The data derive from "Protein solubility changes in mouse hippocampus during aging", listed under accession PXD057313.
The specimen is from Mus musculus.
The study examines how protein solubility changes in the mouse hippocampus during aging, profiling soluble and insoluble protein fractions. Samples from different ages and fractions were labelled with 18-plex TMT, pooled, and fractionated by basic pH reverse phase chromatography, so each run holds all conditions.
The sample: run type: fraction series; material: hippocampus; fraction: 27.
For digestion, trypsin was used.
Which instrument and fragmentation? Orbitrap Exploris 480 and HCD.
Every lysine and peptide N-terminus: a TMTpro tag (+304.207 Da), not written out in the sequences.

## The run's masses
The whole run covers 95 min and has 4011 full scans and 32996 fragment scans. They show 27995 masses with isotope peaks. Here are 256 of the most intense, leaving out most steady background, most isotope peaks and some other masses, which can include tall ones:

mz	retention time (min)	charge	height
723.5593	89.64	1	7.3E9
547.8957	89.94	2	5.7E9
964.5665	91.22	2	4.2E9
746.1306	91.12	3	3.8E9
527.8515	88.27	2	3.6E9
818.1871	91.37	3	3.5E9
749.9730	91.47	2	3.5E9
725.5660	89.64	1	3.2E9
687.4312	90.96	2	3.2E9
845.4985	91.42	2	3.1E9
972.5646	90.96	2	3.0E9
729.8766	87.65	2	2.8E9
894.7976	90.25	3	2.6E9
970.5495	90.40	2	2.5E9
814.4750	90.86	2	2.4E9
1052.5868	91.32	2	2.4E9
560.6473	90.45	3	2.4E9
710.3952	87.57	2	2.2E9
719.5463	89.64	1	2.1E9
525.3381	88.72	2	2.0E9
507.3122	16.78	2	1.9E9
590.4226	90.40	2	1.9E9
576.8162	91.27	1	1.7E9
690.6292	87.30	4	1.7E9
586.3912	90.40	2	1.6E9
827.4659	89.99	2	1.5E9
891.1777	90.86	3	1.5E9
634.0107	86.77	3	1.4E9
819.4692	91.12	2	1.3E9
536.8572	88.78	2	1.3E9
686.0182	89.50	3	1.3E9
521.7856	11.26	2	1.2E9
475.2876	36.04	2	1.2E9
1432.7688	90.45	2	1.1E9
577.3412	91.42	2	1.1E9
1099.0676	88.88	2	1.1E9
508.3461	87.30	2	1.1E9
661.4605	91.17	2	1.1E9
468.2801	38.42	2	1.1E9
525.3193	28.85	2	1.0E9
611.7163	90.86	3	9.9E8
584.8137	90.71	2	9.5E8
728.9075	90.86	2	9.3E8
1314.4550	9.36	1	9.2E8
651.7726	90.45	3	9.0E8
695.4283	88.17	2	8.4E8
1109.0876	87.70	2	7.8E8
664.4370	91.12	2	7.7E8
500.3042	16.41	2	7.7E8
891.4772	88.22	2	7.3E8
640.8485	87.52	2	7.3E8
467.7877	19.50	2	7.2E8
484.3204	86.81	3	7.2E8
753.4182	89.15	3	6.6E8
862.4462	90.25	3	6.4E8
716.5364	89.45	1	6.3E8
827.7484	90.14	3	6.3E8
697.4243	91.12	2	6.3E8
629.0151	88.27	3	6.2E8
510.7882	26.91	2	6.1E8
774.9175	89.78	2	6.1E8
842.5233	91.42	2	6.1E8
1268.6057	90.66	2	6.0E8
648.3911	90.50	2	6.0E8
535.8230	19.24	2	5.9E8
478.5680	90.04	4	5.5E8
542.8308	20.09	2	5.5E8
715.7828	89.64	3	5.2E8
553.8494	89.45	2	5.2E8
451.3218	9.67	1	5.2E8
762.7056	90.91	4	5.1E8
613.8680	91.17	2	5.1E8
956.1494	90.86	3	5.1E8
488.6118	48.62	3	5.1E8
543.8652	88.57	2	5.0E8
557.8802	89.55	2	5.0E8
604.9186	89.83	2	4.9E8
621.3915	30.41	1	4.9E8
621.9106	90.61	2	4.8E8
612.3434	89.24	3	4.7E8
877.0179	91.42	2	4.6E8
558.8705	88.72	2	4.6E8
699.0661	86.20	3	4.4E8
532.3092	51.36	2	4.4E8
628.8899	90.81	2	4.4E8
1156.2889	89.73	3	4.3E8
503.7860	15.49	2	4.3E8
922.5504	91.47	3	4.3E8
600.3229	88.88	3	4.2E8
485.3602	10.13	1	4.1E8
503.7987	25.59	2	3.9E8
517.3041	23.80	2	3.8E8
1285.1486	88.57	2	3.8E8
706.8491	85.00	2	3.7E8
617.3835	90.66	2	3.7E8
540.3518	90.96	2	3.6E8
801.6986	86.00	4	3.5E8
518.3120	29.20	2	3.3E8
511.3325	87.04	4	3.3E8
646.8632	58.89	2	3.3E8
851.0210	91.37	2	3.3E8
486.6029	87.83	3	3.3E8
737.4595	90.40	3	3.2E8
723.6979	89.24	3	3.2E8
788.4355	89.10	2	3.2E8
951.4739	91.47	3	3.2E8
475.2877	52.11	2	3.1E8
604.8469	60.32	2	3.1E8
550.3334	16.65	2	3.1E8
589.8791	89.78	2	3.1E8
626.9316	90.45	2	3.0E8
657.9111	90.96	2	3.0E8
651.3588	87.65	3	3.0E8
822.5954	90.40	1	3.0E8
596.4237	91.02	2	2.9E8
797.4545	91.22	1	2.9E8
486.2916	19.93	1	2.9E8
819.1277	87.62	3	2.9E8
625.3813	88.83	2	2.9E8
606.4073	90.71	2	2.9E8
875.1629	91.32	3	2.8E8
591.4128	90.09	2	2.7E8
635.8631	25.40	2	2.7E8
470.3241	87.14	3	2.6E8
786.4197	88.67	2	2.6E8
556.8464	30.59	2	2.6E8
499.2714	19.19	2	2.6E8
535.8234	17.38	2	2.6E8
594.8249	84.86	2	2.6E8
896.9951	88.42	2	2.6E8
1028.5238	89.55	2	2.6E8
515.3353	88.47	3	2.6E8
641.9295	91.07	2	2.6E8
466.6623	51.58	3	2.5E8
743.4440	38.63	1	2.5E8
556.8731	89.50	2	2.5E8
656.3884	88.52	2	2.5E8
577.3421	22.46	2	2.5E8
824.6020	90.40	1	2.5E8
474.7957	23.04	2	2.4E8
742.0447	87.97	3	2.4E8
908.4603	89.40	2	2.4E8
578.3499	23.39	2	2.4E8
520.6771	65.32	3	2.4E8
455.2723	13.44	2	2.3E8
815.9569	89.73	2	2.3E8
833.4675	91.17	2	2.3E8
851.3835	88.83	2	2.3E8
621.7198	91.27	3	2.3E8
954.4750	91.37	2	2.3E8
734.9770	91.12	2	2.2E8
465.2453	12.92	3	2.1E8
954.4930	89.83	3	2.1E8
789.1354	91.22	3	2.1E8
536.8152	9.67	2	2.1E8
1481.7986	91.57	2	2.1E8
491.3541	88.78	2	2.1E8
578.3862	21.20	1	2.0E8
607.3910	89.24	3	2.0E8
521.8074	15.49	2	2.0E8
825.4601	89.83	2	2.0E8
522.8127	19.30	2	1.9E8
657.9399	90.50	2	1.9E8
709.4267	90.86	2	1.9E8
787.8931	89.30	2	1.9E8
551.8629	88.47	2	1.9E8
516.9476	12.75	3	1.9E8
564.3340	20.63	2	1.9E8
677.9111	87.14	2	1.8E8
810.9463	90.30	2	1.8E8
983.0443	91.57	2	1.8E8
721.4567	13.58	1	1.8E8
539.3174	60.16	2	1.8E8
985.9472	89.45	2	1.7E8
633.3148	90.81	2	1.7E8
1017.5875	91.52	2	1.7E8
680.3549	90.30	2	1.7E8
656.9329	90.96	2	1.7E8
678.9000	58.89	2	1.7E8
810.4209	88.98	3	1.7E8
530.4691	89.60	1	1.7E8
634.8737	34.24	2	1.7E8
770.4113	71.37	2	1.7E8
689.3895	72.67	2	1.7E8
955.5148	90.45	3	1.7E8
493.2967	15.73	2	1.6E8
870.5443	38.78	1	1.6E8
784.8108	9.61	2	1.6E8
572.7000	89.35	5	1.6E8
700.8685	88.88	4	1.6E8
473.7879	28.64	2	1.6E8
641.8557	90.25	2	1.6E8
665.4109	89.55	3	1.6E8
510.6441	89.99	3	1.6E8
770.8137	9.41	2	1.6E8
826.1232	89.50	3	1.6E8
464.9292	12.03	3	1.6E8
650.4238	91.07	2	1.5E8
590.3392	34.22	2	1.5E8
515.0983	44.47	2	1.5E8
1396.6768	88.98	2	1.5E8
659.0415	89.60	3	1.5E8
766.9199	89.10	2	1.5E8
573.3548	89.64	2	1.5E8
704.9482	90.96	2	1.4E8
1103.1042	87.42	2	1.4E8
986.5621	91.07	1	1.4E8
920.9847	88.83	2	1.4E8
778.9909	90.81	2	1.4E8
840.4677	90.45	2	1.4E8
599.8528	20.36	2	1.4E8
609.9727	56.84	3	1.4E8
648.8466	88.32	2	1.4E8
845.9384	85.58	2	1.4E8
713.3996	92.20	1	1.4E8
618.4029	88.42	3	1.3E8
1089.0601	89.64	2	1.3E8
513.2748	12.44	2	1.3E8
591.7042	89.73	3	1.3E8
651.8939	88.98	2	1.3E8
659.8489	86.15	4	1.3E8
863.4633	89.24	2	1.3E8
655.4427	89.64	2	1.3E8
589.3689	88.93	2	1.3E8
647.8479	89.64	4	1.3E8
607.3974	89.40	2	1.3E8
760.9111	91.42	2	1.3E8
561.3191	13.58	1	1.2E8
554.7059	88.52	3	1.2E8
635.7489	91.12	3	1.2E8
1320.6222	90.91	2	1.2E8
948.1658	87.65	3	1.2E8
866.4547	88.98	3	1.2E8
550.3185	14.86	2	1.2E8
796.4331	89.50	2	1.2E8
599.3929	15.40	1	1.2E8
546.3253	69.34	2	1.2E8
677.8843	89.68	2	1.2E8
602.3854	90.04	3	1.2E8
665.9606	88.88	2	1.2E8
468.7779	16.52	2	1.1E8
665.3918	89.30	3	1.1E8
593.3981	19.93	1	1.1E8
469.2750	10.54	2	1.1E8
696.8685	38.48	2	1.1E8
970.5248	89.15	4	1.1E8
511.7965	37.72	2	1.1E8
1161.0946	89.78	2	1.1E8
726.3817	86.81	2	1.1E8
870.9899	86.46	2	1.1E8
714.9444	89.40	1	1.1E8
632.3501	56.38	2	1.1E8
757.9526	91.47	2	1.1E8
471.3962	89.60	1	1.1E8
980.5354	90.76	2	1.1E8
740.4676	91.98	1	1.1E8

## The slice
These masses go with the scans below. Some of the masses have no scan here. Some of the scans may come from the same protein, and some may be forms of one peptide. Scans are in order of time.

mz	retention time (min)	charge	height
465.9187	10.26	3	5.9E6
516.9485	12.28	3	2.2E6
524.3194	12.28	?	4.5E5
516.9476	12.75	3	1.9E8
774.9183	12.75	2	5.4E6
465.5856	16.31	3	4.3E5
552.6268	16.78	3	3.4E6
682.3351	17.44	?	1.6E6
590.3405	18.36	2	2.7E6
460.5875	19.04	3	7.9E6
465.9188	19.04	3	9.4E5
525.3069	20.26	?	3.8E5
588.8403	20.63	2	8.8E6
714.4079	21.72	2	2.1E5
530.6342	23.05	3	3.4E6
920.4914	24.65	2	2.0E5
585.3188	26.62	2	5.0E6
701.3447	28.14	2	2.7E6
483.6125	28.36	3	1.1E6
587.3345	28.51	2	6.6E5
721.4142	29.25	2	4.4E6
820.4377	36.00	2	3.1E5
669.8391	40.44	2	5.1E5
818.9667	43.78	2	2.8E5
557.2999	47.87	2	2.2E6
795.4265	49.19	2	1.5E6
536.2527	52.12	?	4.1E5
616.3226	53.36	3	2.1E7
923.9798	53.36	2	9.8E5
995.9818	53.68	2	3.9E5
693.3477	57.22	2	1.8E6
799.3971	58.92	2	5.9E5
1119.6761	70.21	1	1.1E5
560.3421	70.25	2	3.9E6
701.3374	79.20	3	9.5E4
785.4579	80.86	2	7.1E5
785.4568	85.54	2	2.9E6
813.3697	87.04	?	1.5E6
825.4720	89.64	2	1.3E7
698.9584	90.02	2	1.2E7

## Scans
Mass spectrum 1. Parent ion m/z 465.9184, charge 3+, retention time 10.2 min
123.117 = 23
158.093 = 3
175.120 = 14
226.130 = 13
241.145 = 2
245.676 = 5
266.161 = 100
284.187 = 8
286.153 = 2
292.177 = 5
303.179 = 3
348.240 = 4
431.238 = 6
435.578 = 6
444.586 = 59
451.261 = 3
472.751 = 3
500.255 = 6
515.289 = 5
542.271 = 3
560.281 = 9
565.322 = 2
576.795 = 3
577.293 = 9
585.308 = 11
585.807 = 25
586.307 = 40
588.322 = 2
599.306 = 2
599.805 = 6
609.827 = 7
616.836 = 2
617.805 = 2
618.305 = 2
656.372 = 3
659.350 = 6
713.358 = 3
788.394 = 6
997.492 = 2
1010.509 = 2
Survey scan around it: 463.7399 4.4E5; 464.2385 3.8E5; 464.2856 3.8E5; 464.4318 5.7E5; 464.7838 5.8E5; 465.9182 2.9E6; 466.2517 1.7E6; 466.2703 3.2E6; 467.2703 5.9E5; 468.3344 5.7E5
Putative peptide: M[Oxidation]REVEQQR (prob. 90%)
Fragment ions:
y1-NH3: 158.093
y1: 175.120
y2-NH3: 286.153
y2: 303.179
y3: 431.238
prec-CH4SO+++: 444.586
y7++: 472.751
y4-H2O: 542.271
y4: 560.281
y5: 659.350
y6: 788.394

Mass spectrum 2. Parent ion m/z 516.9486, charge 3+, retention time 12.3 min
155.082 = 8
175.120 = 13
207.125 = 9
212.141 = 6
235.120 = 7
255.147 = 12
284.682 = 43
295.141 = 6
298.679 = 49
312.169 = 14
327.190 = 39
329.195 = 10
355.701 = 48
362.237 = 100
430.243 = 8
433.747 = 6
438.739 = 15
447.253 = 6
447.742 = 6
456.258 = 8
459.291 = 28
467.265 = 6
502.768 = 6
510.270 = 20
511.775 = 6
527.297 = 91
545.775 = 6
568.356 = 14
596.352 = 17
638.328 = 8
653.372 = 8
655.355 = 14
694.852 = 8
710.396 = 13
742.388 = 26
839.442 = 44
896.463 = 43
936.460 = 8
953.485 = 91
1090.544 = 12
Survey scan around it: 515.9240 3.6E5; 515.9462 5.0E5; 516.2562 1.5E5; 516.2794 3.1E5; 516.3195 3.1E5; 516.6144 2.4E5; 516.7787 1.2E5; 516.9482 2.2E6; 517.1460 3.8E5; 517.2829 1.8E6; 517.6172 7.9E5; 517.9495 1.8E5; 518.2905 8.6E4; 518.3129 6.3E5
Putative peptide: GPHGGPSQPTGPR (prob. 99%)
Fragment ions:
internal-GP: 155.082
y1: 175.120
internal-PH-CO: 207.125
internal-PH: 235.120
y2-NH3: 255.147
b3++: 298.679
y3-NH3: 312.169
b4++: 327.190
y3: 329.195
b5++: 355.701
b1: 362.237
y4: 430.243
b7-H2O++: 438.739
b7++: 447.742
b2: 459.291
b8-H2O++: 502.768
y5-NH3: 510.270
b8++: 511.775
y5: 527.297
y11++: 545.775
a3: 568.356
b3: 596.352
y6-NH3: 638.328
b4: 653.372
y6: 655.355
b5: 710.396
y7: 742.388
y8: 839.442
y9: 896.463
y10-NH3: 936.460
y10: 953.485
y11: 1090.544

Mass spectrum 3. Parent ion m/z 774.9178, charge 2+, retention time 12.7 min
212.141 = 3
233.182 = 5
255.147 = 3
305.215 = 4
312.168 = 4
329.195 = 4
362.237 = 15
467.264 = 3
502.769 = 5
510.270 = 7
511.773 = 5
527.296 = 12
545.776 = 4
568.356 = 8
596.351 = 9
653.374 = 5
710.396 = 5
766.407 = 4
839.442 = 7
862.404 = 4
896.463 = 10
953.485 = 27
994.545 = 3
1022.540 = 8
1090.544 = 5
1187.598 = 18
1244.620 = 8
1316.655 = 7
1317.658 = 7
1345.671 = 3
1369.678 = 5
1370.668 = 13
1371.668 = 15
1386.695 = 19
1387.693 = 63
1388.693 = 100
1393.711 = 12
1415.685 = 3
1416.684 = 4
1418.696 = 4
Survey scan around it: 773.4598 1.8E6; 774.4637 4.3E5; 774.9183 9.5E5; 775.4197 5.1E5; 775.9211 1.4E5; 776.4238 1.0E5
The same neutral mass as scan 2, at another charge and at about the same time. Shared peaks include that scan's b8++, y3, y5, y8, y9, y10, y11 and y11++.
Putative peptide: GPHGGPSQPTGPR (prob. 99%)
Fragment ions:
y2-NH3: 255.147
tag ion: 305.215
y3-NH3: 312.168
y3: 329.195
b1: 362.237
b8-H2O++: 502.769
y5-NH3: 510.270
b8++: 511.773
y5: 527.296
y11++: 545.776
a3: 568.356
b3: 596.351
b4: 653.374
b5: 710.396
prec-NH3++: 766.407
y8: 839.442
y9: 896.463
y10: 953.485
a8: 994.545
b8: 1022.540
y11: 1090.544
y12: 1187.598

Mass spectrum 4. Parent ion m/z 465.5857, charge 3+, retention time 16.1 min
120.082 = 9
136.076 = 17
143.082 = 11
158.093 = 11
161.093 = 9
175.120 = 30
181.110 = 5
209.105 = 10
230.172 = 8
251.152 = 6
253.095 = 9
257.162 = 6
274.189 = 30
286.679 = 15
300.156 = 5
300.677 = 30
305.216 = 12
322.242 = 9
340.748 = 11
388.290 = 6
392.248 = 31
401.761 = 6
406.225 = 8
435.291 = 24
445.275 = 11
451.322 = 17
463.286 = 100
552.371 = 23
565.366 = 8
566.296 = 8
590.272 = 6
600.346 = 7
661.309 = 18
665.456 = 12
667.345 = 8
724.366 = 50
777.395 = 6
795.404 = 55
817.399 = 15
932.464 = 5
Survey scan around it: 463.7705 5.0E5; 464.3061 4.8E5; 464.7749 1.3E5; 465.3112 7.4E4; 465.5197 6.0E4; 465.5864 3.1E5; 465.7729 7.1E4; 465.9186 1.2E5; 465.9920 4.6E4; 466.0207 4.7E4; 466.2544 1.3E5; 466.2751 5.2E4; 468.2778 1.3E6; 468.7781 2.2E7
Putative peptide: SAHAGTYEVR (prob. 99%)
Fragment ions:
immonium Y: 136.076
y1-NH3: 158.093
y1: 175.120
internal-AH-CO: 181.110
internal-AH: 209.105
y2-NH3: 257.162
y2: 274.189
b3++: 300.677
tag ion: 305.216
b1: 392.248
b6-H2O++: 406.225
a2: 435.291
b2-H2O: 445.275
b2: 463.286
y4: 566.296
b3: 600.346
y5: 667.345
y6: 724.366
y7-H2O: 777.395
y7: 795.404
y8: 932.464

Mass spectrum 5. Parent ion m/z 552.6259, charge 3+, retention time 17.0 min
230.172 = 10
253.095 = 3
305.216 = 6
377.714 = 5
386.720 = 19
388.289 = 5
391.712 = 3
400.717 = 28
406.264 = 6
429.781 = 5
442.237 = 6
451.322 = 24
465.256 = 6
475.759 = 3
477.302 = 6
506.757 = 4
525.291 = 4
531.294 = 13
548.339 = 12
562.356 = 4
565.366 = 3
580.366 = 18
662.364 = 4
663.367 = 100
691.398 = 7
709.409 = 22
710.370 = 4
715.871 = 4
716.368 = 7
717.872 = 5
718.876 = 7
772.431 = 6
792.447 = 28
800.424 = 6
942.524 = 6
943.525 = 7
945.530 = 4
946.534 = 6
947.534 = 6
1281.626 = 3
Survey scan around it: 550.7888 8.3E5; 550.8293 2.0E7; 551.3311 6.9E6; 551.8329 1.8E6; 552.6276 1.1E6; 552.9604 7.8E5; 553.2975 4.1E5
Putative peptide: TAADHM[Oxidation]EEK (prob. 99%)
Fragment ions:
internal-DH: 253.095
tag ion: 305.216
b5-H2O++: 391.712
b5++: 400.717
b1: 406.264
y1: 451.322
b2: 477.302
prec-CH4SO+++: 531.294
b3: 548.339
y2-H2O: 562.356
y2: 580.366
b4: 663.367
y3-H2O: 691.398
y3: 709.409
a5: 772.431
y4-CH4SO: 792.447
b5: 800.424

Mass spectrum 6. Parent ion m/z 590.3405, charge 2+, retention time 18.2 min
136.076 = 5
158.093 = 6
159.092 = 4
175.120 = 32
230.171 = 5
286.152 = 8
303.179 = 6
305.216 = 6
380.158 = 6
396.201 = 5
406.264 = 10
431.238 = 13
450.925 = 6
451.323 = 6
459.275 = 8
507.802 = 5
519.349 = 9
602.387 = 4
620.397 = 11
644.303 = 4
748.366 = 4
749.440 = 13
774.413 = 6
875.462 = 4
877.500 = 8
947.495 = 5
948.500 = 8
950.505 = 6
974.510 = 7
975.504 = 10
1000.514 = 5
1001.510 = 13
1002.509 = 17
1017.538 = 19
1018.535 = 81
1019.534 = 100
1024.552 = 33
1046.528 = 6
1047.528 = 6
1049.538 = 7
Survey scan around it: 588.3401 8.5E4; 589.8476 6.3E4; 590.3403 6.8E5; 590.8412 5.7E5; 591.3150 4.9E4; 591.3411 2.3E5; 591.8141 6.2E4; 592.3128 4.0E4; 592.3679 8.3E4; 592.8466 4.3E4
Putative peptide: TITEQQR (prob. 75%) / TLTEQQR (prob. 20%)
These differ only by I and L, which have the same mass.
Fragment ions under the best match:
y1-NH3: 158.093
y1: 175.120
y2-NH3: 286.152
y2: 303.179
tag ion: 305.216
b1: 406.264
y3: 431.238
b2: 519.349
b3-H2O: 602.387
b3: 620.397
y5-NH3: 644.303
b4: 749.440
y6: 774.413
b5: 877.500

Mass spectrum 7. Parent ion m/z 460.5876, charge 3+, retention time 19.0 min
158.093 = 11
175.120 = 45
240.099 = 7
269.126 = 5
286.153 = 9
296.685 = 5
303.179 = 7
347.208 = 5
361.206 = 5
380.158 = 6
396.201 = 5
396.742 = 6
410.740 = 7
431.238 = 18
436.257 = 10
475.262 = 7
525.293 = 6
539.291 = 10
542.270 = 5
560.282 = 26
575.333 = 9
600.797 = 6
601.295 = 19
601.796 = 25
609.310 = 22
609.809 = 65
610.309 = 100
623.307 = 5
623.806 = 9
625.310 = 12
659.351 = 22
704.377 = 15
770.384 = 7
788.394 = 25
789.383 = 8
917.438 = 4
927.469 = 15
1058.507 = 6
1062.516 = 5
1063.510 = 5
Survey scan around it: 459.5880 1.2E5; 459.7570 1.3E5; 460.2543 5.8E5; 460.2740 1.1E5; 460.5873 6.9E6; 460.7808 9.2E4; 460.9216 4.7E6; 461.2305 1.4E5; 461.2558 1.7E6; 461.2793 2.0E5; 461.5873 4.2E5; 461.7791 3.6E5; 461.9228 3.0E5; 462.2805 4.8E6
Relative to scan 1, the neutral mass is about 15.99 Da lighter. The peaks in common include that scan's y1, y2, y3, y4, y5 and y6.
Putative peptide: MREVEQQR (prob. 99%)
Fragment ions:
y1-NH3: 158.093
y1: 175.120
y2-NH3: 286.153
b2++: 296.685
y2: 303.179
b3++: 361.206
b4++: 410.740
y3: 431.238
b1: 436.257
b5++: 475.262
b6++: 539.291
y4-H2O: 542.270
y4: 560.282
b2-NH3: 575.333
y5: 659.351
b3-NH3: 704.377
y6-H2O: 770.384
y6: 788.394
y7-NH3: 927.469

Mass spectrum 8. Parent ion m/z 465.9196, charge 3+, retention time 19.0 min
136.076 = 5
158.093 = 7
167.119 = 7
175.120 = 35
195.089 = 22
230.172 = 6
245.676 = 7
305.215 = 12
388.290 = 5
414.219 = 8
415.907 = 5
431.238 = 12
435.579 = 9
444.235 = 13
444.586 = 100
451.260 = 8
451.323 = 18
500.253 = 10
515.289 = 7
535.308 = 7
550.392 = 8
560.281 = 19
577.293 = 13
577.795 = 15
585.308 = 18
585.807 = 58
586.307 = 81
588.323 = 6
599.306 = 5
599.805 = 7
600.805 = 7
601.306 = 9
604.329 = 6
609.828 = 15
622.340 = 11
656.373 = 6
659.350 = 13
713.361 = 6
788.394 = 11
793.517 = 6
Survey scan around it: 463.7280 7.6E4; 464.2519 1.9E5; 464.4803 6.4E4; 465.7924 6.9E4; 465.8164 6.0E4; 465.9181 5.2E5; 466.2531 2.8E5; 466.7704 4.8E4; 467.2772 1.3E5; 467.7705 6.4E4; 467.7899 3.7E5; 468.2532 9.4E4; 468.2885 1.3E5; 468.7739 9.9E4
Same precursor as scan 1, but 9 min later. Shared peaks include scan 1's y1, y3, y4, y5 and y6.
Putative peptide: M[Oxidation]REVEQQR (prob. 99%)
Fragment ions:
y1-NH3: 158.093
y1: 175.120
tag ion: 305.215
y3: 431.238
prec-CH4SO+++: 444.586
y4: 560.281
y5: 659.350
y6: 788.394

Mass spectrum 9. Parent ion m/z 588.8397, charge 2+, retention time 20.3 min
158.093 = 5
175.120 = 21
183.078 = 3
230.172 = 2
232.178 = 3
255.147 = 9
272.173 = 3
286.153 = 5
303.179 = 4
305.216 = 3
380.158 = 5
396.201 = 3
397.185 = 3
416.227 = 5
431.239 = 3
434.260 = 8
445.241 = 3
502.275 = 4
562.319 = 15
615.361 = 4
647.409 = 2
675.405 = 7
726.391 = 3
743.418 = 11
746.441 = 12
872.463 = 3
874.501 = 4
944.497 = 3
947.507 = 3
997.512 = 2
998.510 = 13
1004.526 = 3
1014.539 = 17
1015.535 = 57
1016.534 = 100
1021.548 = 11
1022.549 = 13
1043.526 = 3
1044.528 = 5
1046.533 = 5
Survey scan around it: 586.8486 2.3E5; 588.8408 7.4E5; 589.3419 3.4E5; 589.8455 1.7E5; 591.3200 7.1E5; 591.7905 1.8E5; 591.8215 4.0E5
Putative peptide: EQLAQQR (prob. 99%)
Fragment ions:
y1-NH3: 158.093
y1: 175.120
y2-NH3: 286.153
y2: 303.179
tag ion: 305.216
y3: 431.239
b1: 434.260
y4: 502.275
b2: 562.319
y5: 615.361
a3: 647.409
b3: 675.405
y6-NH3: 726.391
y6: 743.418
b4: 746.441
b5: 874.501

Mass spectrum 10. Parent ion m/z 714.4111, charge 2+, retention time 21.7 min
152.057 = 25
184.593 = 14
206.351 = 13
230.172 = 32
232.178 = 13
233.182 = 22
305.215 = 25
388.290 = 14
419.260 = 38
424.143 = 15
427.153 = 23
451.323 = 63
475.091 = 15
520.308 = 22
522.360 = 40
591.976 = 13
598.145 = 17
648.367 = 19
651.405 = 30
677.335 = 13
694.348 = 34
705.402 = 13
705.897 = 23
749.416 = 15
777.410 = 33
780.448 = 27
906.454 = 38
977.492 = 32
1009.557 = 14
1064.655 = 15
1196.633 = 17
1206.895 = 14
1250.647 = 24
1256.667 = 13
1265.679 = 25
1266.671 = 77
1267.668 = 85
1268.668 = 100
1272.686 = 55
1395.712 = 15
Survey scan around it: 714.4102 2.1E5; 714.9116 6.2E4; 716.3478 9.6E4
Putative peptide: NTQEEAK (prob. 90%)
Fragment ions:
tag ion: 305.215
b1: 419.260
y1: 451.323
b2: 520.308
y2: 522.360
b3: 648.367
y3: 651.405
prec-H2O++: 705.402
prec-NH3++: 705.897
a4: 749.416
b4: 777.410
y4: 780.448
b5: 906.454
b6: 977.492
y6: 1009.557

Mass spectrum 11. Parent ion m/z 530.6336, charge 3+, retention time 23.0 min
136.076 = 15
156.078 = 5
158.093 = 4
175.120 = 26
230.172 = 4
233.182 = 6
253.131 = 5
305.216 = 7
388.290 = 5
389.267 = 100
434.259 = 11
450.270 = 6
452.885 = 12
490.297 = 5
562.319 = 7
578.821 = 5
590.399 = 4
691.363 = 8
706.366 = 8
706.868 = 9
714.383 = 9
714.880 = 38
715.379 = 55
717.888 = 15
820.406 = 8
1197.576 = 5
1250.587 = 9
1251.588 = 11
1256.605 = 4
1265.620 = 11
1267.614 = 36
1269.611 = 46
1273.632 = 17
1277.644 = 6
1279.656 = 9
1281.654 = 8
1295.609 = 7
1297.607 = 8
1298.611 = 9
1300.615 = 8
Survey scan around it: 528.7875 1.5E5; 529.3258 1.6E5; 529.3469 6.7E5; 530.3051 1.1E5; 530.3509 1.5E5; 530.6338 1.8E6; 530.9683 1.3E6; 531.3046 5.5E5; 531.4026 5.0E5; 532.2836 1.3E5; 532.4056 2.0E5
Putative peptide: EQEEYKR (prob. 99%)
Fragment ions:
immonium Y: 136.076
y1-NH3: 158.093
y1: 175.120
tag ion: 305.216
b1: 434.259
y4++: 450.270
b2: 562.319
y6++: 578.821
y2-NH3: 590.399
b3: 691.363
b4: 820.406

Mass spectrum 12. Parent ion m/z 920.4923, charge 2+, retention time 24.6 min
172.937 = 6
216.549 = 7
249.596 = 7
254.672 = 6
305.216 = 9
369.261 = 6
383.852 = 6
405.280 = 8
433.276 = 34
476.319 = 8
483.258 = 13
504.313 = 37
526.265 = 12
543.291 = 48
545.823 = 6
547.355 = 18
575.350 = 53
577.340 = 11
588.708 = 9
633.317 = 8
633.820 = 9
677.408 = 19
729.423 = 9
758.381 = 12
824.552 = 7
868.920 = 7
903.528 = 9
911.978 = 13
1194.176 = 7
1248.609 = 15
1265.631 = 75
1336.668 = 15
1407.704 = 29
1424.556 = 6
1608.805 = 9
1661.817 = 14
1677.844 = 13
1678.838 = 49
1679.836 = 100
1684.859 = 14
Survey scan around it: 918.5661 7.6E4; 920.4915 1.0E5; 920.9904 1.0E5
Putative peptide: QAAPGPQQSQPPSSR (prob. 90%)
Fragment ions:
tag ion: 305.216
a1: 405.280
b1: 433.276
a2: 476.319
b2: 504.313
y5-NH3: 526.265
y5: 543.291
a3: 547.355
b3: 575.350
y12++: 633.317
y12++ M+1: 633.820
b5: 729.423
y7: 758.381
prec-NH3++: 911.978
y12-NH3: 1248.609
y12: 1265.631
y13: 1336.668
y14: 1407.704

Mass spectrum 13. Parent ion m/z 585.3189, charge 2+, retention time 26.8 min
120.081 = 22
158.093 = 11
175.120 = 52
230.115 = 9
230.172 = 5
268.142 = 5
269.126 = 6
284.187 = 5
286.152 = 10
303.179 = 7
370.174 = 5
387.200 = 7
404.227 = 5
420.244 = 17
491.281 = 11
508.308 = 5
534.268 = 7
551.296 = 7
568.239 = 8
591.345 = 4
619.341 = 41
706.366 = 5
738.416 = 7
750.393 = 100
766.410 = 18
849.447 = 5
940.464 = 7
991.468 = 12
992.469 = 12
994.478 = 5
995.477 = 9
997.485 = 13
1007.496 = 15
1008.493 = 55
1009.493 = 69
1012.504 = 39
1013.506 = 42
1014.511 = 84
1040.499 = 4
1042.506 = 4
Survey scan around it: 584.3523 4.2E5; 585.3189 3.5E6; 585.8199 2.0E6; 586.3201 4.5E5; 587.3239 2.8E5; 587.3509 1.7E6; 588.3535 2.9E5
Putative peptide: DAQFTQR (prob. 99%)
Fragment ions:
immonium F: 120.081
y1-NH3: 158.093
y1: 175.120
internal-TQ: 230.115
y2-NH3: 286.152
y2: 303.179
y3-NH3: 387.200
y3: 404.227
b1: 420.244
b2: 491.281
y4-NH3: 534.268
y4: 551.296
a3: 591.345
b3: 619.341
a4: 738.416
y6: 750.393
b4: 766.410
b5-H2O: 849.447

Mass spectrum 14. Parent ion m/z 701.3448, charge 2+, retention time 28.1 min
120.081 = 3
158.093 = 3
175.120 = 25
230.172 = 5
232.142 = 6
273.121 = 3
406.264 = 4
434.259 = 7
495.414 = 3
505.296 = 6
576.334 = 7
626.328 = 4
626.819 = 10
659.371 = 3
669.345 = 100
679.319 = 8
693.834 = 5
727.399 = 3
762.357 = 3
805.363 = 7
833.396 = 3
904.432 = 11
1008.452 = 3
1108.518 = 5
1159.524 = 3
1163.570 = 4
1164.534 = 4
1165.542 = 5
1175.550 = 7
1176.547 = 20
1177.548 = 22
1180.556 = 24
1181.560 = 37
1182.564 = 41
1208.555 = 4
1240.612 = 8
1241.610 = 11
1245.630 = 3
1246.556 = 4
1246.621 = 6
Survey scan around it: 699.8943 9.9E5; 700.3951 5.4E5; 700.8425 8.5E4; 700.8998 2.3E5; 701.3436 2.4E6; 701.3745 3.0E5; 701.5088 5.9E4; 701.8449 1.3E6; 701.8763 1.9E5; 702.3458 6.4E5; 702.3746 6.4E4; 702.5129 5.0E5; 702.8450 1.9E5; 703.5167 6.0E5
Putative peptide: EAAM[Oxidation]GQGFDR (prob. 99%)
Fragment ions:
immonium F: 120.081
y1-NH3: 158.093
y1: 175.120
y2-NH3: 273.121
a1: 406.264
b1: 434.259
b2: 505.296
b3: 576.334
b4-CH4SO: 659.371
prec-CH4SO++: 669.345
y6: 679.319
y7-CH4SO: 762.357
y8-CH4SO: 833.396
y9-CH4SO: 904.432
b9-CH4SO: 1163.570

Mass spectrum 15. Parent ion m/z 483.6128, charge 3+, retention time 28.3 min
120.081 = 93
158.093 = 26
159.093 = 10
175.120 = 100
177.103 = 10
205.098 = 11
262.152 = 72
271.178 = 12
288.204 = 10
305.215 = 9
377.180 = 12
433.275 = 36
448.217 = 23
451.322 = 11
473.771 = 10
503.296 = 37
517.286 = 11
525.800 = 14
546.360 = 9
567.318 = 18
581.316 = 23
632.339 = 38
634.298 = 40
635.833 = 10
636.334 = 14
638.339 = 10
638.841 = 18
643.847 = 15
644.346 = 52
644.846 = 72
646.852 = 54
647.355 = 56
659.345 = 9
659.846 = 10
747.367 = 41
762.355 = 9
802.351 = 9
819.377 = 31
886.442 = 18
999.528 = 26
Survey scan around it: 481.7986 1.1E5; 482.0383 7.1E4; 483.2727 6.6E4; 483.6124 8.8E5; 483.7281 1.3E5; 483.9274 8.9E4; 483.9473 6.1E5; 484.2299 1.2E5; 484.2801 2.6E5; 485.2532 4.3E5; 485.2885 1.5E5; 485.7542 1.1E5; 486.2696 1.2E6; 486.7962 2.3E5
Putative peptide: QLRDESQLR (prob. 99%)
Fragment ions:
y1-NH3: 158.093
y1: 175.120
y2-NH3: 271.178
y2: 288.204
tag ion: 305.215
b1: 433.275
b5++: 473.771
y4: 503.296
b6++: 517.286
b2: 546.360
b7++: 581.316
y5: 632.339
y6: 747.367
y7-NH3: 886.442
y8-NH3: 999.528

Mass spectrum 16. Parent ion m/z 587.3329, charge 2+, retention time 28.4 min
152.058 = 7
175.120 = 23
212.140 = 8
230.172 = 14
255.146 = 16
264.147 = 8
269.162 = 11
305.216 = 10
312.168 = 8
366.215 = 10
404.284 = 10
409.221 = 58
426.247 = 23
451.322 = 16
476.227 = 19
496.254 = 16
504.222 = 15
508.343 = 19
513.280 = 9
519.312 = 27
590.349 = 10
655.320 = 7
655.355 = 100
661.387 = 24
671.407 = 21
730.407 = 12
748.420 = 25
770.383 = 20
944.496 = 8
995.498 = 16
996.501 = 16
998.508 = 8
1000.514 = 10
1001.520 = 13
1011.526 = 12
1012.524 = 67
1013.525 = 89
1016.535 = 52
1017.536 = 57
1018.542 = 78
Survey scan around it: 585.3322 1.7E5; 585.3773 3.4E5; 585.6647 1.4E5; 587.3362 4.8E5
Putative peptide: VDAASPGPR (prob. 99%)
Fragment ions:
y1: 175.120
y2-NH3: 255.146
tag ion: 305.216
y3-NH3: 312.168
b1: 404.284
y4-NH3: 409.221
y4: 426.247
y5-NH3: 496.254
y5: 513.280
b2: 519.312
b3: 590.349
y7: 655.355
b4: 661.387
b5-H2O: 730.407
b5: 748.420
y8: 770.383

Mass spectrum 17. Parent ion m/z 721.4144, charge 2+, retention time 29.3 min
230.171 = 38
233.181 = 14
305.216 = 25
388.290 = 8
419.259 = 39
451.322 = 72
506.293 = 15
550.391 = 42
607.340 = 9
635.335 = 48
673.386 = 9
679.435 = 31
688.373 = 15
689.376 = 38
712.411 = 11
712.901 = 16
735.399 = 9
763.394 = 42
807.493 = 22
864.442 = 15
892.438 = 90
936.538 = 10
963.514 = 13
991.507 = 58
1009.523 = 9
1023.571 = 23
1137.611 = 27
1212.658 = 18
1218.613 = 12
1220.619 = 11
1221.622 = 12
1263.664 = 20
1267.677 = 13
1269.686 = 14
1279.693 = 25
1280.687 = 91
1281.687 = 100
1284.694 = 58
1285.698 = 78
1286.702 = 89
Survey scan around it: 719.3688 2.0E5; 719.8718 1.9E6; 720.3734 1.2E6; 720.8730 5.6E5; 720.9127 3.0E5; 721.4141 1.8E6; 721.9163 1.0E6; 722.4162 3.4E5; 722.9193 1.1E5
Putative peptide: NSEQEVK (prob. 99%)
Fragment ions:
tag ion: 305.216
b1: 419.259
y1: 451.322
b2: 506.293
y2: 550.391
a3: 607.340
b3: 635.335
y3: 679.435
prec-H2O++: 712.411
prec-NH3++: 712.901
a4: 735.399
b4: 763.394
y4: 807.493
a5: 864.442
b5: 892.438
y5: 936.538
a6: 963.514
b6: 991.507
y6: 1023.571

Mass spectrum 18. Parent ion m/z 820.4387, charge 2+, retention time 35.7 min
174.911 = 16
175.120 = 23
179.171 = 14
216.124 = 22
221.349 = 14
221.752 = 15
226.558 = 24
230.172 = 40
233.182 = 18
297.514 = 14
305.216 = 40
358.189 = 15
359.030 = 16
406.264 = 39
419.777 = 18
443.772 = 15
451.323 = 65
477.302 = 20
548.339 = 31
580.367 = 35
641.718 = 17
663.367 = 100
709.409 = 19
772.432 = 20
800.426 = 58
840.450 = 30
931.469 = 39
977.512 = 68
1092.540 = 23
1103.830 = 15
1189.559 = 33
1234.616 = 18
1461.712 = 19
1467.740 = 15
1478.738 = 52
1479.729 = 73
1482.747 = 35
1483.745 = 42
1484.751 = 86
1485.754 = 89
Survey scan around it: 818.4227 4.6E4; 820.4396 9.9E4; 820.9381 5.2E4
Relative to scan 5, the neutral mass is about 15.99 Da lighter. Recurring here: scan 5's b1, b2, b3, b4, b5, y1, y2 and y3.
Putative peptide: TAADHMEEK (prob. 99%)
Fragment ions:
tag ion: 305.216
b1: 406.264
y1: 451.323
b2: 477.302
b3: 548.339
y2: 580.367
b4: 663.367
y3: 709.409
a5: 772.432
b5: 800.426
y4: 840.450
b6: 931.469
y5: 977.512
y6: 1092.540
b8: 1189.559
y8: 1234.616

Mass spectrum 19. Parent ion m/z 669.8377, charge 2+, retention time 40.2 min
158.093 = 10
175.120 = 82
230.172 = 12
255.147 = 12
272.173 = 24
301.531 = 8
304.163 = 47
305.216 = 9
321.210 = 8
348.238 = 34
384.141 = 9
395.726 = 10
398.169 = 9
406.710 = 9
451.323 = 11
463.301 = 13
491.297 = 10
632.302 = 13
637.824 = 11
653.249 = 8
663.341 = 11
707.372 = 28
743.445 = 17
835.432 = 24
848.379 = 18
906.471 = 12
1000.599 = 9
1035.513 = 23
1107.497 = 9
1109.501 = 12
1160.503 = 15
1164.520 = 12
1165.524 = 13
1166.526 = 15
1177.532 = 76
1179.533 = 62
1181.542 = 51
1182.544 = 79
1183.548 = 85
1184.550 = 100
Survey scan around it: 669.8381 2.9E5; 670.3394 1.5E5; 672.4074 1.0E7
Putative peptide: WSEQAEER (prob. 99%)
Fragment ions:
y1-NH3: 158.093
y1: 175.120
y2: 304.163
tag ion: 305.216
a1: 463.301
b1: 491.297
y5: 632.302
b3: 707.372
b4: 835.432
y7: 848.379
b5: 906.471
b6: 1035.513

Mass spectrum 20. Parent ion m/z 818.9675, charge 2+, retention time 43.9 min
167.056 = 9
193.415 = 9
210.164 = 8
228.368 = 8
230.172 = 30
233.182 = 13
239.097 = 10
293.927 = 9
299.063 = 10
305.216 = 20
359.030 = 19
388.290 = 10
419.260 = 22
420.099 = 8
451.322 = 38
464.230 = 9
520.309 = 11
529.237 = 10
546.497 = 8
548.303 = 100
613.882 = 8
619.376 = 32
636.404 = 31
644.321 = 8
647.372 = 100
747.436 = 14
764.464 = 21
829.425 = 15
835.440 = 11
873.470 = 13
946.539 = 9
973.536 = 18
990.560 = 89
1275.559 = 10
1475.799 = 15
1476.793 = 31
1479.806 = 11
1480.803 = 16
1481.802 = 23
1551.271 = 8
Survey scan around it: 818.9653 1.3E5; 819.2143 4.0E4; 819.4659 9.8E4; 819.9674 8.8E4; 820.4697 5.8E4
Putative peptide: NEVPEQGQK (prob. 99%)
Fragment ions:
tag ion: 305.216
b1: 419.260
y1: 451.322
a2: 520.309
b2: 548.303
a3: 619.376
y3: 636.404
b3: 647.372
y4-NH3: 747.436
y4: 764.464
b5: 873.470
y6-NH3: 973.536
y6: 990.560

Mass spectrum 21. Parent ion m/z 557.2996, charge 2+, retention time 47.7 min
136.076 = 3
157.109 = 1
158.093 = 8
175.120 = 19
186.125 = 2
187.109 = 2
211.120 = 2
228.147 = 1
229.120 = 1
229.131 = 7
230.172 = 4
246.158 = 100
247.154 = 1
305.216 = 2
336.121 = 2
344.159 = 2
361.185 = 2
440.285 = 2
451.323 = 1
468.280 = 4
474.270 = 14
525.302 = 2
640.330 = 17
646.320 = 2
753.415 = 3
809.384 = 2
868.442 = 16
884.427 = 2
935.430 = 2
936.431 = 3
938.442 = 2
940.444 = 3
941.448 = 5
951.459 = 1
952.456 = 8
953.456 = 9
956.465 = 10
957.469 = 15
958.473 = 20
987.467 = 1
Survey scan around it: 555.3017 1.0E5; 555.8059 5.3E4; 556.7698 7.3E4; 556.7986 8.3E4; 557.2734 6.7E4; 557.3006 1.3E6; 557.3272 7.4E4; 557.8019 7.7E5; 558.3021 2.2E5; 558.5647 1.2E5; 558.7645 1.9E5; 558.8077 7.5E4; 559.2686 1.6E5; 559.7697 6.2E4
Putative peptide: YGDLDAR (prob. 99%)
Fragment ions:
immonium Y: 136.076
y1-H2O: 157.109
y1-NH3: 158.093
y1: 175.120
y2-H2O: 228.147
internal-DL: 229.120
y2-NH3: 229.131
y2: 246.158
tag ion: 305.216
y3-NH3: 344.159
y3: 361.185
a1: 440.285
b1: 468.280
y4: 474.270
b2: 525.302
b3: 640.330
y6: 646.320
b4: 753.415
b5: 868.442

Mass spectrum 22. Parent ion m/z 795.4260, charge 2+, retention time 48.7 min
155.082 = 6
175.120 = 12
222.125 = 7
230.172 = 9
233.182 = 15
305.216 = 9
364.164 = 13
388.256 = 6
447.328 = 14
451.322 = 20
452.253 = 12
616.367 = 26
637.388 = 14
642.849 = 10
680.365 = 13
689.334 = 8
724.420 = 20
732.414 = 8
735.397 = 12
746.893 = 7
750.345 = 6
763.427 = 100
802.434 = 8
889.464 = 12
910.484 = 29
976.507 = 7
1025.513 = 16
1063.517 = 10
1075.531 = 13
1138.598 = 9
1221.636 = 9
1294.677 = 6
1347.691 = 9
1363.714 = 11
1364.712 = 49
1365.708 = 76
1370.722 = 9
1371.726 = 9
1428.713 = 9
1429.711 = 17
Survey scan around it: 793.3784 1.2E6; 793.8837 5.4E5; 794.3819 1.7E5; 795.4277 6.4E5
Putative peptide: M[Oxidation]IDGESGEK (prob. 99%)
Fragment ions:
tag ion: 305.216
y1: 451.322
b1: 452.253
b3-CH4SO: 616.367
y3: 637.388
b3: 680.365
y4: 724.420
prec-CH4SO++: 763.427
b5-CH4SO: 802.434
b6-CH4SO: 889.464
y6: 910.484
y7: 1025.513
b8-CH4SO: 1075.531
y8: 1138.598

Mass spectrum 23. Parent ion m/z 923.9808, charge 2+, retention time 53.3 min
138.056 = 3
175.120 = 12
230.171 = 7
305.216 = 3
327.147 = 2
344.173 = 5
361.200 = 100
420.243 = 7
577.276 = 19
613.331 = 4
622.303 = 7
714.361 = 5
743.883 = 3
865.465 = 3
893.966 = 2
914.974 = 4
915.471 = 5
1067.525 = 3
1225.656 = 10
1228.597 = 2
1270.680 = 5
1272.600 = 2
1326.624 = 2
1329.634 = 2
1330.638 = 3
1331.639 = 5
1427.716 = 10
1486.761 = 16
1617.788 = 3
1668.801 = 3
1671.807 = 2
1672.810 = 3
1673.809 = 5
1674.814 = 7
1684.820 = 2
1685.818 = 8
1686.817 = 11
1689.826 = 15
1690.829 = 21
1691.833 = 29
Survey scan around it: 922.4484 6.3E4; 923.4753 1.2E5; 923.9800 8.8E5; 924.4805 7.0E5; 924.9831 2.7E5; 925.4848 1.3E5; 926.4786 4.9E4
Putative peptide: DSDKTDTDWR (prob. 99%)
Fragment ions:
y1: 175.120
tag ion: 305.216
y2-NH3: 344.173
y2: 361.200
b1: 420.243
y4: 577.276
y7++: 613.331
b3: 622.303
y9++: 714.361
b8++: 743.883
prec-H2O++: 914.974
prec-NH3++: 915.471
y7: 1225.656
b6: 1270.680
y9: 1427.716
b8: 1486.761

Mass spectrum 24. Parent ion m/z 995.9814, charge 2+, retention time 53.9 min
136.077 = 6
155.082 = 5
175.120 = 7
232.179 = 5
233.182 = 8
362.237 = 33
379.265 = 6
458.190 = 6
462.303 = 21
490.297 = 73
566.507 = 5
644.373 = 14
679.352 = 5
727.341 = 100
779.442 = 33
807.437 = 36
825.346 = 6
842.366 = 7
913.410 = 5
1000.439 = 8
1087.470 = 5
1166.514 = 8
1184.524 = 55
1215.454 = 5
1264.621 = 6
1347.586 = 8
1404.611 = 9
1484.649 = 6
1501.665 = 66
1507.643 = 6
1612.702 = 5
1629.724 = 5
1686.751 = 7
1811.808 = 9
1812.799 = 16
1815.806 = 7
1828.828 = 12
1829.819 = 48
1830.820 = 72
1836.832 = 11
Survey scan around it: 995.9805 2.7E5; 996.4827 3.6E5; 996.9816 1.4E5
Putative peptide: GQPGYPSSADYSQSSR (prob. 99%)
Fragment ions:
immonium Y: 136.077
internal-PG: 155.082
y1: 175.120
b1: 362.237
internal-PSSAD: 458.190
a2: 462.303
b2: 490.297
b4: 644.373
y6: 727.341
a5: 779.442
b5: 807.437
y7-NH3: 825.346
y7: 842.366
y8: 913.410
y9: 1000.439
y10: 1087.470
y11-H2O: 1166.514
y11: 1184.524
b10: 1264.621
y12: 1347.586
y13: 1404.611
y14-NH3: 1484.649
y14: 1501.665
y15-NH3: 1612.702
y15: 1629.724

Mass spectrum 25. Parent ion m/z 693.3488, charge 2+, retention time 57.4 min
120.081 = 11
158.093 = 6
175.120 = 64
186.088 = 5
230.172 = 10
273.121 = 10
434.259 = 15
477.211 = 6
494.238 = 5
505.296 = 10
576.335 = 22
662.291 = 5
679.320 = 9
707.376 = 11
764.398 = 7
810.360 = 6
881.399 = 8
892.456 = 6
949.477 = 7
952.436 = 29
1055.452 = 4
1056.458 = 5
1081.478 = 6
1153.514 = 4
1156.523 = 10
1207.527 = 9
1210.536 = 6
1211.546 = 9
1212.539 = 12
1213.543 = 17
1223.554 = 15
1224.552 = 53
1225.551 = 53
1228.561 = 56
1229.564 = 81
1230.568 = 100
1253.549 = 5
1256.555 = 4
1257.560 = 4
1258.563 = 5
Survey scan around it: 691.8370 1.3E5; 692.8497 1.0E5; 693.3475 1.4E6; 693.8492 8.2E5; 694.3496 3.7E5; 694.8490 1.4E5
Compared with scan 14, the neutral mass is about 15.99 Da lighter. Shared peaks include scan 14's b1, b2, b3, y1 and y6.
Putative peptide: EAAMGQGFDR (prob. 99%)
Fragment ions:
immonium F: 120.081
y1-NH3: 158.093
y1: 175.120
y2-NH3: 273.121
b1: 434.259
y4-NH3: 477.211
y4: 494.238
b2: 505.296
b3: 576.335
y6-NH3: 662.291
y6: 679.320
b4: 707.376
b5: 764.398
y7: 810.360
y8: 881.399
b6: 892.456
b7: 949.477
y9: 952.436

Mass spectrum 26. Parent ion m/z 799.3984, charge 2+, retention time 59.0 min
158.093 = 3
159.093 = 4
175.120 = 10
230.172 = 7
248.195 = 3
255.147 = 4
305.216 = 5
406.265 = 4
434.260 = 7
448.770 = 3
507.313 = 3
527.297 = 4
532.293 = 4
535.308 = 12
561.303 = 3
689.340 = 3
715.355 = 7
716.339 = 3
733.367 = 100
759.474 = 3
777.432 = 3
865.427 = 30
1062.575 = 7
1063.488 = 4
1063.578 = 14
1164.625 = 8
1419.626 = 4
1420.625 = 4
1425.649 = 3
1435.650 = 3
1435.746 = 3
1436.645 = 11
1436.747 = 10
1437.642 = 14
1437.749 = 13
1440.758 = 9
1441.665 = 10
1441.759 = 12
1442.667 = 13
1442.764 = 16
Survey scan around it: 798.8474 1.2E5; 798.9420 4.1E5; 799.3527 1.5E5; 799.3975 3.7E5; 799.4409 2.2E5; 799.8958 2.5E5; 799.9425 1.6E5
Putative peptide: TESQDPTSSWR (prob. 90%)
Fragment ions:
y1-NH3: 158.093
immonium W: 159.093
y1: 175.120
tag ion: 305.216
b1: 406.265
a2: 507.313
b2: 535.308
y6-H2O: 715.355
y6-NH3: 716.339
y6: 733.367
b5: 865.427
y9: 1063.488

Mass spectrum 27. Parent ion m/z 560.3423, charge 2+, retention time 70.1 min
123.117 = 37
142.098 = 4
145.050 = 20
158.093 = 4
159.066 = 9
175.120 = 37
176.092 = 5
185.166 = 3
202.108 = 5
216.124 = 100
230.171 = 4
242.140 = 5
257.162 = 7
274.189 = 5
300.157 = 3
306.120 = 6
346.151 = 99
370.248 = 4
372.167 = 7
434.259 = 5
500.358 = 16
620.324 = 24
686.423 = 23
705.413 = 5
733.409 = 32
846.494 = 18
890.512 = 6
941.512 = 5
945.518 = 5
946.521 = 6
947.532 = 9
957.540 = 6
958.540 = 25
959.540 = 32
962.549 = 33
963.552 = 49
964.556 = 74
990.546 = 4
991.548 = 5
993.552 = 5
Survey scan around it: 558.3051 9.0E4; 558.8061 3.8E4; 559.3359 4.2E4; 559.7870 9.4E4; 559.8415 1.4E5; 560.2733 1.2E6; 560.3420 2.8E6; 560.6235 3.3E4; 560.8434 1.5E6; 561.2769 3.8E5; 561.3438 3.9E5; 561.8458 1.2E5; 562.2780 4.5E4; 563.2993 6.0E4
Putative peptide: EGELLVR (prob. 99%)
Fragment ions:
y1-NH3: 158.093
y1: 175.120
y2-NH3: 257.162
y2: 274.189
internal-GEL: 300.157
y3-NH3: 370.248
b1: 434.259
y4: 500.358
b3: 620.324
y6: 686.423
a4: 705.413
b4: 733.409
b5: 846.494

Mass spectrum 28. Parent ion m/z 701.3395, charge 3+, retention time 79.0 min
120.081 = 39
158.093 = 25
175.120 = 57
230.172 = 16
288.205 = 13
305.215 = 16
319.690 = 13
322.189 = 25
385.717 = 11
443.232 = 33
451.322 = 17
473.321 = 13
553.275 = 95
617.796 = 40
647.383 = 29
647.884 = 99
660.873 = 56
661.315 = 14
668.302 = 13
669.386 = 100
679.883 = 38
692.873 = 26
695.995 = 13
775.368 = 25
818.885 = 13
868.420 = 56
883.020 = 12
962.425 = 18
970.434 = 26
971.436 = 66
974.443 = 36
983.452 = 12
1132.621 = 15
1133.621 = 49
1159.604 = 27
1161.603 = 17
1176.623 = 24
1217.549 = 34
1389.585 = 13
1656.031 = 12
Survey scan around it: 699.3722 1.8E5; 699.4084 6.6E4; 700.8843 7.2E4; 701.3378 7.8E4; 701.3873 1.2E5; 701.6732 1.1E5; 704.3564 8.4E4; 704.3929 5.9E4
Putative peptide: HGRDDSFDSLDSFGSR (prob. 99%)
Fragment ions:
immonium F: 120.081
y1-NH3: 158.093
y1: 175.120
tag ion: 305.215
b3-NH3++: 319.690
b4++: 385.717
b5++: 443.232
y5: 553.275
b8++: 617.796
b9++: 661.315
y6: 668.302
b11++: 775.368
b12++: 818.885
y8: 868.420
y9: 983.452
y11: 1217.549

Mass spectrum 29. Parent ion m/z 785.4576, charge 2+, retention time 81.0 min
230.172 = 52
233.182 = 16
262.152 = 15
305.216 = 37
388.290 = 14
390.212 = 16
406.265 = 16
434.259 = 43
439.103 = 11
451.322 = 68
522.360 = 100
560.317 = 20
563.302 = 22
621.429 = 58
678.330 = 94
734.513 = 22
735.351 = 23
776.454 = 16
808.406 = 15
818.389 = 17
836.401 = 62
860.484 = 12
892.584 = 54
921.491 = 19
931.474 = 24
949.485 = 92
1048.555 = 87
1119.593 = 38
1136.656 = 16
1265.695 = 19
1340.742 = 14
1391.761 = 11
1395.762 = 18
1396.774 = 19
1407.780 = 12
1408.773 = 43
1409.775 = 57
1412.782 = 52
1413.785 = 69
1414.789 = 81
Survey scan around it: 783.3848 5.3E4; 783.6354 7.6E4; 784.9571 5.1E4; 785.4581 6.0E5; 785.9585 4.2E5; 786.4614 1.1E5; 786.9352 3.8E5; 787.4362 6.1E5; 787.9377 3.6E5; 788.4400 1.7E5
Putative peptide: EEDGTLVAK (prob. 99%)
Fragment ions:
tag ion: 305.216
a1: 406.265
b1: 434.259
y1: 451.322
y2: 522.360
y8-NH3++: 560.317
b2: 563.302
y3: 621.429
b3: 678.330
y4: 734.513
b4: 735.351
prec-H2O++: 776.454
a5: 808.406
b5-H2O: 818.389
b5: 836.401
y6: 892.584
a6: 921.491
b6-H2O: 931.474
b6: 949.485
b7: 1048.555
b8: 1119.593
y8: 1136.656

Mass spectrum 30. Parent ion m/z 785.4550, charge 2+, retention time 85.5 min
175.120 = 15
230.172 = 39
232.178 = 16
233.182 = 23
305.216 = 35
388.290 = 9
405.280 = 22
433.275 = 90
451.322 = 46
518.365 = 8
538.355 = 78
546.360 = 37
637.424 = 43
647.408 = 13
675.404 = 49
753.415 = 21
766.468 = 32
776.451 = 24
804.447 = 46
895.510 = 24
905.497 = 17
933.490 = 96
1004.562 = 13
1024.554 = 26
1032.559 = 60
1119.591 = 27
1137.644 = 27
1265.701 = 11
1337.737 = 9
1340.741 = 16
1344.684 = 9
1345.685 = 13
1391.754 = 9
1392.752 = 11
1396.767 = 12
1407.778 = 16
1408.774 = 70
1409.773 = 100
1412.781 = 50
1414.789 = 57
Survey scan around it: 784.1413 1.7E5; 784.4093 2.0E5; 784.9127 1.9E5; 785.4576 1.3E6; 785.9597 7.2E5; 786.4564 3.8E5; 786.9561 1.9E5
Putative peptide: QLEEEVSK (prob. 99%)
Fragment ions:
tag ion: 305.216
a1: 405.280
b1: 433.275
y1: 451.322
a2: 518.365
y2: 538.355
b2: 546.360
y3: 637.424
a3: 647.408
b3: 675.404
y4: 766.468
prec-H2O++: 776.451
b4: 804.447
y5: 895.510
a5: 905.497
b5: 933.490
a6: 1004.562
y6: 1024.554
b6: 1032.559
b7: 1119.591
y7: 1137.644

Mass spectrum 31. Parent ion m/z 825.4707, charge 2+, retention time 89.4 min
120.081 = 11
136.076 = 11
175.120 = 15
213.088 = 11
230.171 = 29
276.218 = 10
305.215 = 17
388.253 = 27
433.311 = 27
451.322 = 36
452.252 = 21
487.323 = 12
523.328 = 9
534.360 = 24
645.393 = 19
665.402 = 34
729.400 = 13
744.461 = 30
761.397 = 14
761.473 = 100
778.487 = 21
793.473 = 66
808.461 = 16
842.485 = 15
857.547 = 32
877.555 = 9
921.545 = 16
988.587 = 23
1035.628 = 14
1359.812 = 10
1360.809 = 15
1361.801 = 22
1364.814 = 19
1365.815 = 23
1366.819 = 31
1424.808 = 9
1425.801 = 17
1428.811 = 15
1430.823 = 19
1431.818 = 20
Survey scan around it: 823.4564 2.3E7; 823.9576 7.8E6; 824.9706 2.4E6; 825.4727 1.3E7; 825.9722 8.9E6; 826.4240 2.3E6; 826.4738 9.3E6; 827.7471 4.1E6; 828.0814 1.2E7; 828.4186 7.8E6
Putative peptide: M[Oxidation]VGTVIMM[Oxidation]K (prob. 55%) / M[Oxidation]VGTVIM[Oxidation]MK (prob. 35%)
The doubt is over which residue is modified.
Fragment ions under the best match:
tag ion: 305.215
y1-H2O: 433.311
y1: 451.322
b1: 452.252
b2-CH4SO: 487.323
a2: 523.328
y2-CH4SO: 534.360
b4-CH4SO: 645.393
y3-CH4SO: 665.402
y3: 729.400
b5-CH4SO: 744.461
y4-CH4SO: 778.487
prec-CH4SO++: 793.473
b5: 808.461
y4: 842.485
b6-CH4SO: 857.547
y5-CH4SO: 877.555
b6: 921.545
b7-CH4SO: 988.587
y7-CH4SO: 1035.628

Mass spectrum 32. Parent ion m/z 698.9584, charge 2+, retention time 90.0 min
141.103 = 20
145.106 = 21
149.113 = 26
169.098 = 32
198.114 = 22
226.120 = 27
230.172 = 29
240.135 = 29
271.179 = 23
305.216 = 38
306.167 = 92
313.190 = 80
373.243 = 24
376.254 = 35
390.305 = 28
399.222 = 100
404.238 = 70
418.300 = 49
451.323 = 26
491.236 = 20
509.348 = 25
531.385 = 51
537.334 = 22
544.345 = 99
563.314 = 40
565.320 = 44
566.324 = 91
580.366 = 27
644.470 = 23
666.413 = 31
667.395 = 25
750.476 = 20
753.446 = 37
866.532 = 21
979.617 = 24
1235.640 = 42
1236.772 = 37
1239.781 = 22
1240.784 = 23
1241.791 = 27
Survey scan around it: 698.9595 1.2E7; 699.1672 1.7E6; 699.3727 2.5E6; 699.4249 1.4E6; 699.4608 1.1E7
Putative peptide: LLLSSGAK (prob. 99%)
Fragment ions:
tag ion: 305.216
a1: 390.305
b1: 418.300
y1: 451.323
b2: 531.385
b3: 644.470
y4: 666.413
y5: 753.446
y6: 866.532
y7: 979.617

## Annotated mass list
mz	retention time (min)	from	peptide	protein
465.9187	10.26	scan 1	M[Oxidation]REVEQQR	Bsn
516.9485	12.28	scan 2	GPHGGPSQPTGPR	Bsn
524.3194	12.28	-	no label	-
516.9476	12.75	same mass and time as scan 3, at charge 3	GPHGGPSQPTGPR	Bsn
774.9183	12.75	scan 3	GPHGGPSQPTGPR	Bsn
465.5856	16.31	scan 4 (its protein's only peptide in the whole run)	SAHAGTYEVR	Ssr4 (rests on one peptide)
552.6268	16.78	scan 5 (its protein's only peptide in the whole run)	TAADHM[Oxidation]EEK	Rabep1 (rests on one peptide)
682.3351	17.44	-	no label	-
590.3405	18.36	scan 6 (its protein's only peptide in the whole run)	TITEQQR (I or L uncertain)	Upf2 (or a close relative) (rests on one peptide)
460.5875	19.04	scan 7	MREVEQQR	Bsn
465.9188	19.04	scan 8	M[Oxidation]REVEQQR	Bsn
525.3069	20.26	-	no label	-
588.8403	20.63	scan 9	EQLAQQR	Bsn
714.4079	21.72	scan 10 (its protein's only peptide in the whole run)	NTQEEAK	Predicted gene 7694 (J3QNH8) (rests on one peptide)
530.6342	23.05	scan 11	EQEEYKR	Map4k4 (or a close relative)
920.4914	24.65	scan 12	QAAPGPQQSQPPSSR	Bsn
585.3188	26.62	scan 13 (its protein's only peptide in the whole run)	DAQFTQR	Cplx3 (rests on one peptide)
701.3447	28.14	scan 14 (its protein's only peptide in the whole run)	EAAM[Oxidation]GQGFDR	Cpt2 (rests on one peptide)
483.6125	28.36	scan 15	QLRDESQLR	Rufy2
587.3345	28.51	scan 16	VDAASPGPR	Bltp1
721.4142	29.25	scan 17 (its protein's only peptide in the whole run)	NSEQEVK	Ralgapb (rests on one peptide)
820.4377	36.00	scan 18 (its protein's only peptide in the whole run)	TAADHMEEK	Rabep1 (rests on one peptide)
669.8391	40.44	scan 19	WSEQAEER	Golga2
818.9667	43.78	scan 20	NEVPEQGQK	Limch1
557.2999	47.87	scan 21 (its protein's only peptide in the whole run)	YGDLDAR	Cds1 (rests on one peptide)
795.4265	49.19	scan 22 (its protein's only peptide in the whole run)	M[Oxidation]IDGESGEK	Cacna2d1 (rests on one peptide)
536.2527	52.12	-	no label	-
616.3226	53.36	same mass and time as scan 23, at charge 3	DSDKTDTDWR	Eif4b
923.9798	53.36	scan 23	DSDKTDTDWR	Eif4b
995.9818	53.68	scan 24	GQPGYPSSADYSQSSR	Bsn
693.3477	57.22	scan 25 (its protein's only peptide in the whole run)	EAAMGQGFDR	Cpt2 (rests on one peptide)
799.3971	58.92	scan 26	TESQDPTSSWR	Bltp1
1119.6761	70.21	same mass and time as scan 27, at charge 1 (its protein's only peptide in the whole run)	EGELLVR	Ryr1 (or a close relative) (rests on one peptide)
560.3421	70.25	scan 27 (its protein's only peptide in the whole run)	EGELLVR	Ryr1 (or a close relative) (rests on one peptide)
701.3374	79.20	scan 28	HGRDDSFDSLDSFGSR	Limch1
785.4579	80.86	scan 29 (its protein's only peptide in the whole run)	EEDGTLVAK	Selenoo (rests on one peptide)
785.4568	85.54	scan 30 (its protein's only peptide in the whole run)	QLEEEVSK	Rb1cc1 (rests on one peptide)
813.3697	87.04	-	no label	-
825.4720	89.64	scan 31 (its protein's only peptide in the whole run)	M[Oxidation]VGTVIMM[Oxidation]K (site uncertain)	Vsnl1 (rests on one peptide)
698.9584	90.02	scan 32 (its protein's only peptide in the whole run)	LLLSSGAK	Ankrd29 (rests on one peptide)

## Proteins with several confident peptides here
- Scans 1, 2, 3, 7, 8, 9, 12 and 24: 5 peptides of Protein bassoon (Bsn, O88737). These scans cover residues 1069-1076, 1220-1232, 2451-2457, 3704-3719 and 3760-3774 of its 3942 residues.
- Scans 16 and 26: 2 peptides of Bridge-like lipid transfer protein family member 1 (Bltp1, A2AAE1). These scans cover residues 187-197 and 3649-3657 of its 5005 residues.
- Scans 20 and 28: 2 peptides of LIM and calponin homology domains-containing protein 1 (Limch1, Q3UH68). These scans cover residues 196-211 and 688-696 of its 1057 residues.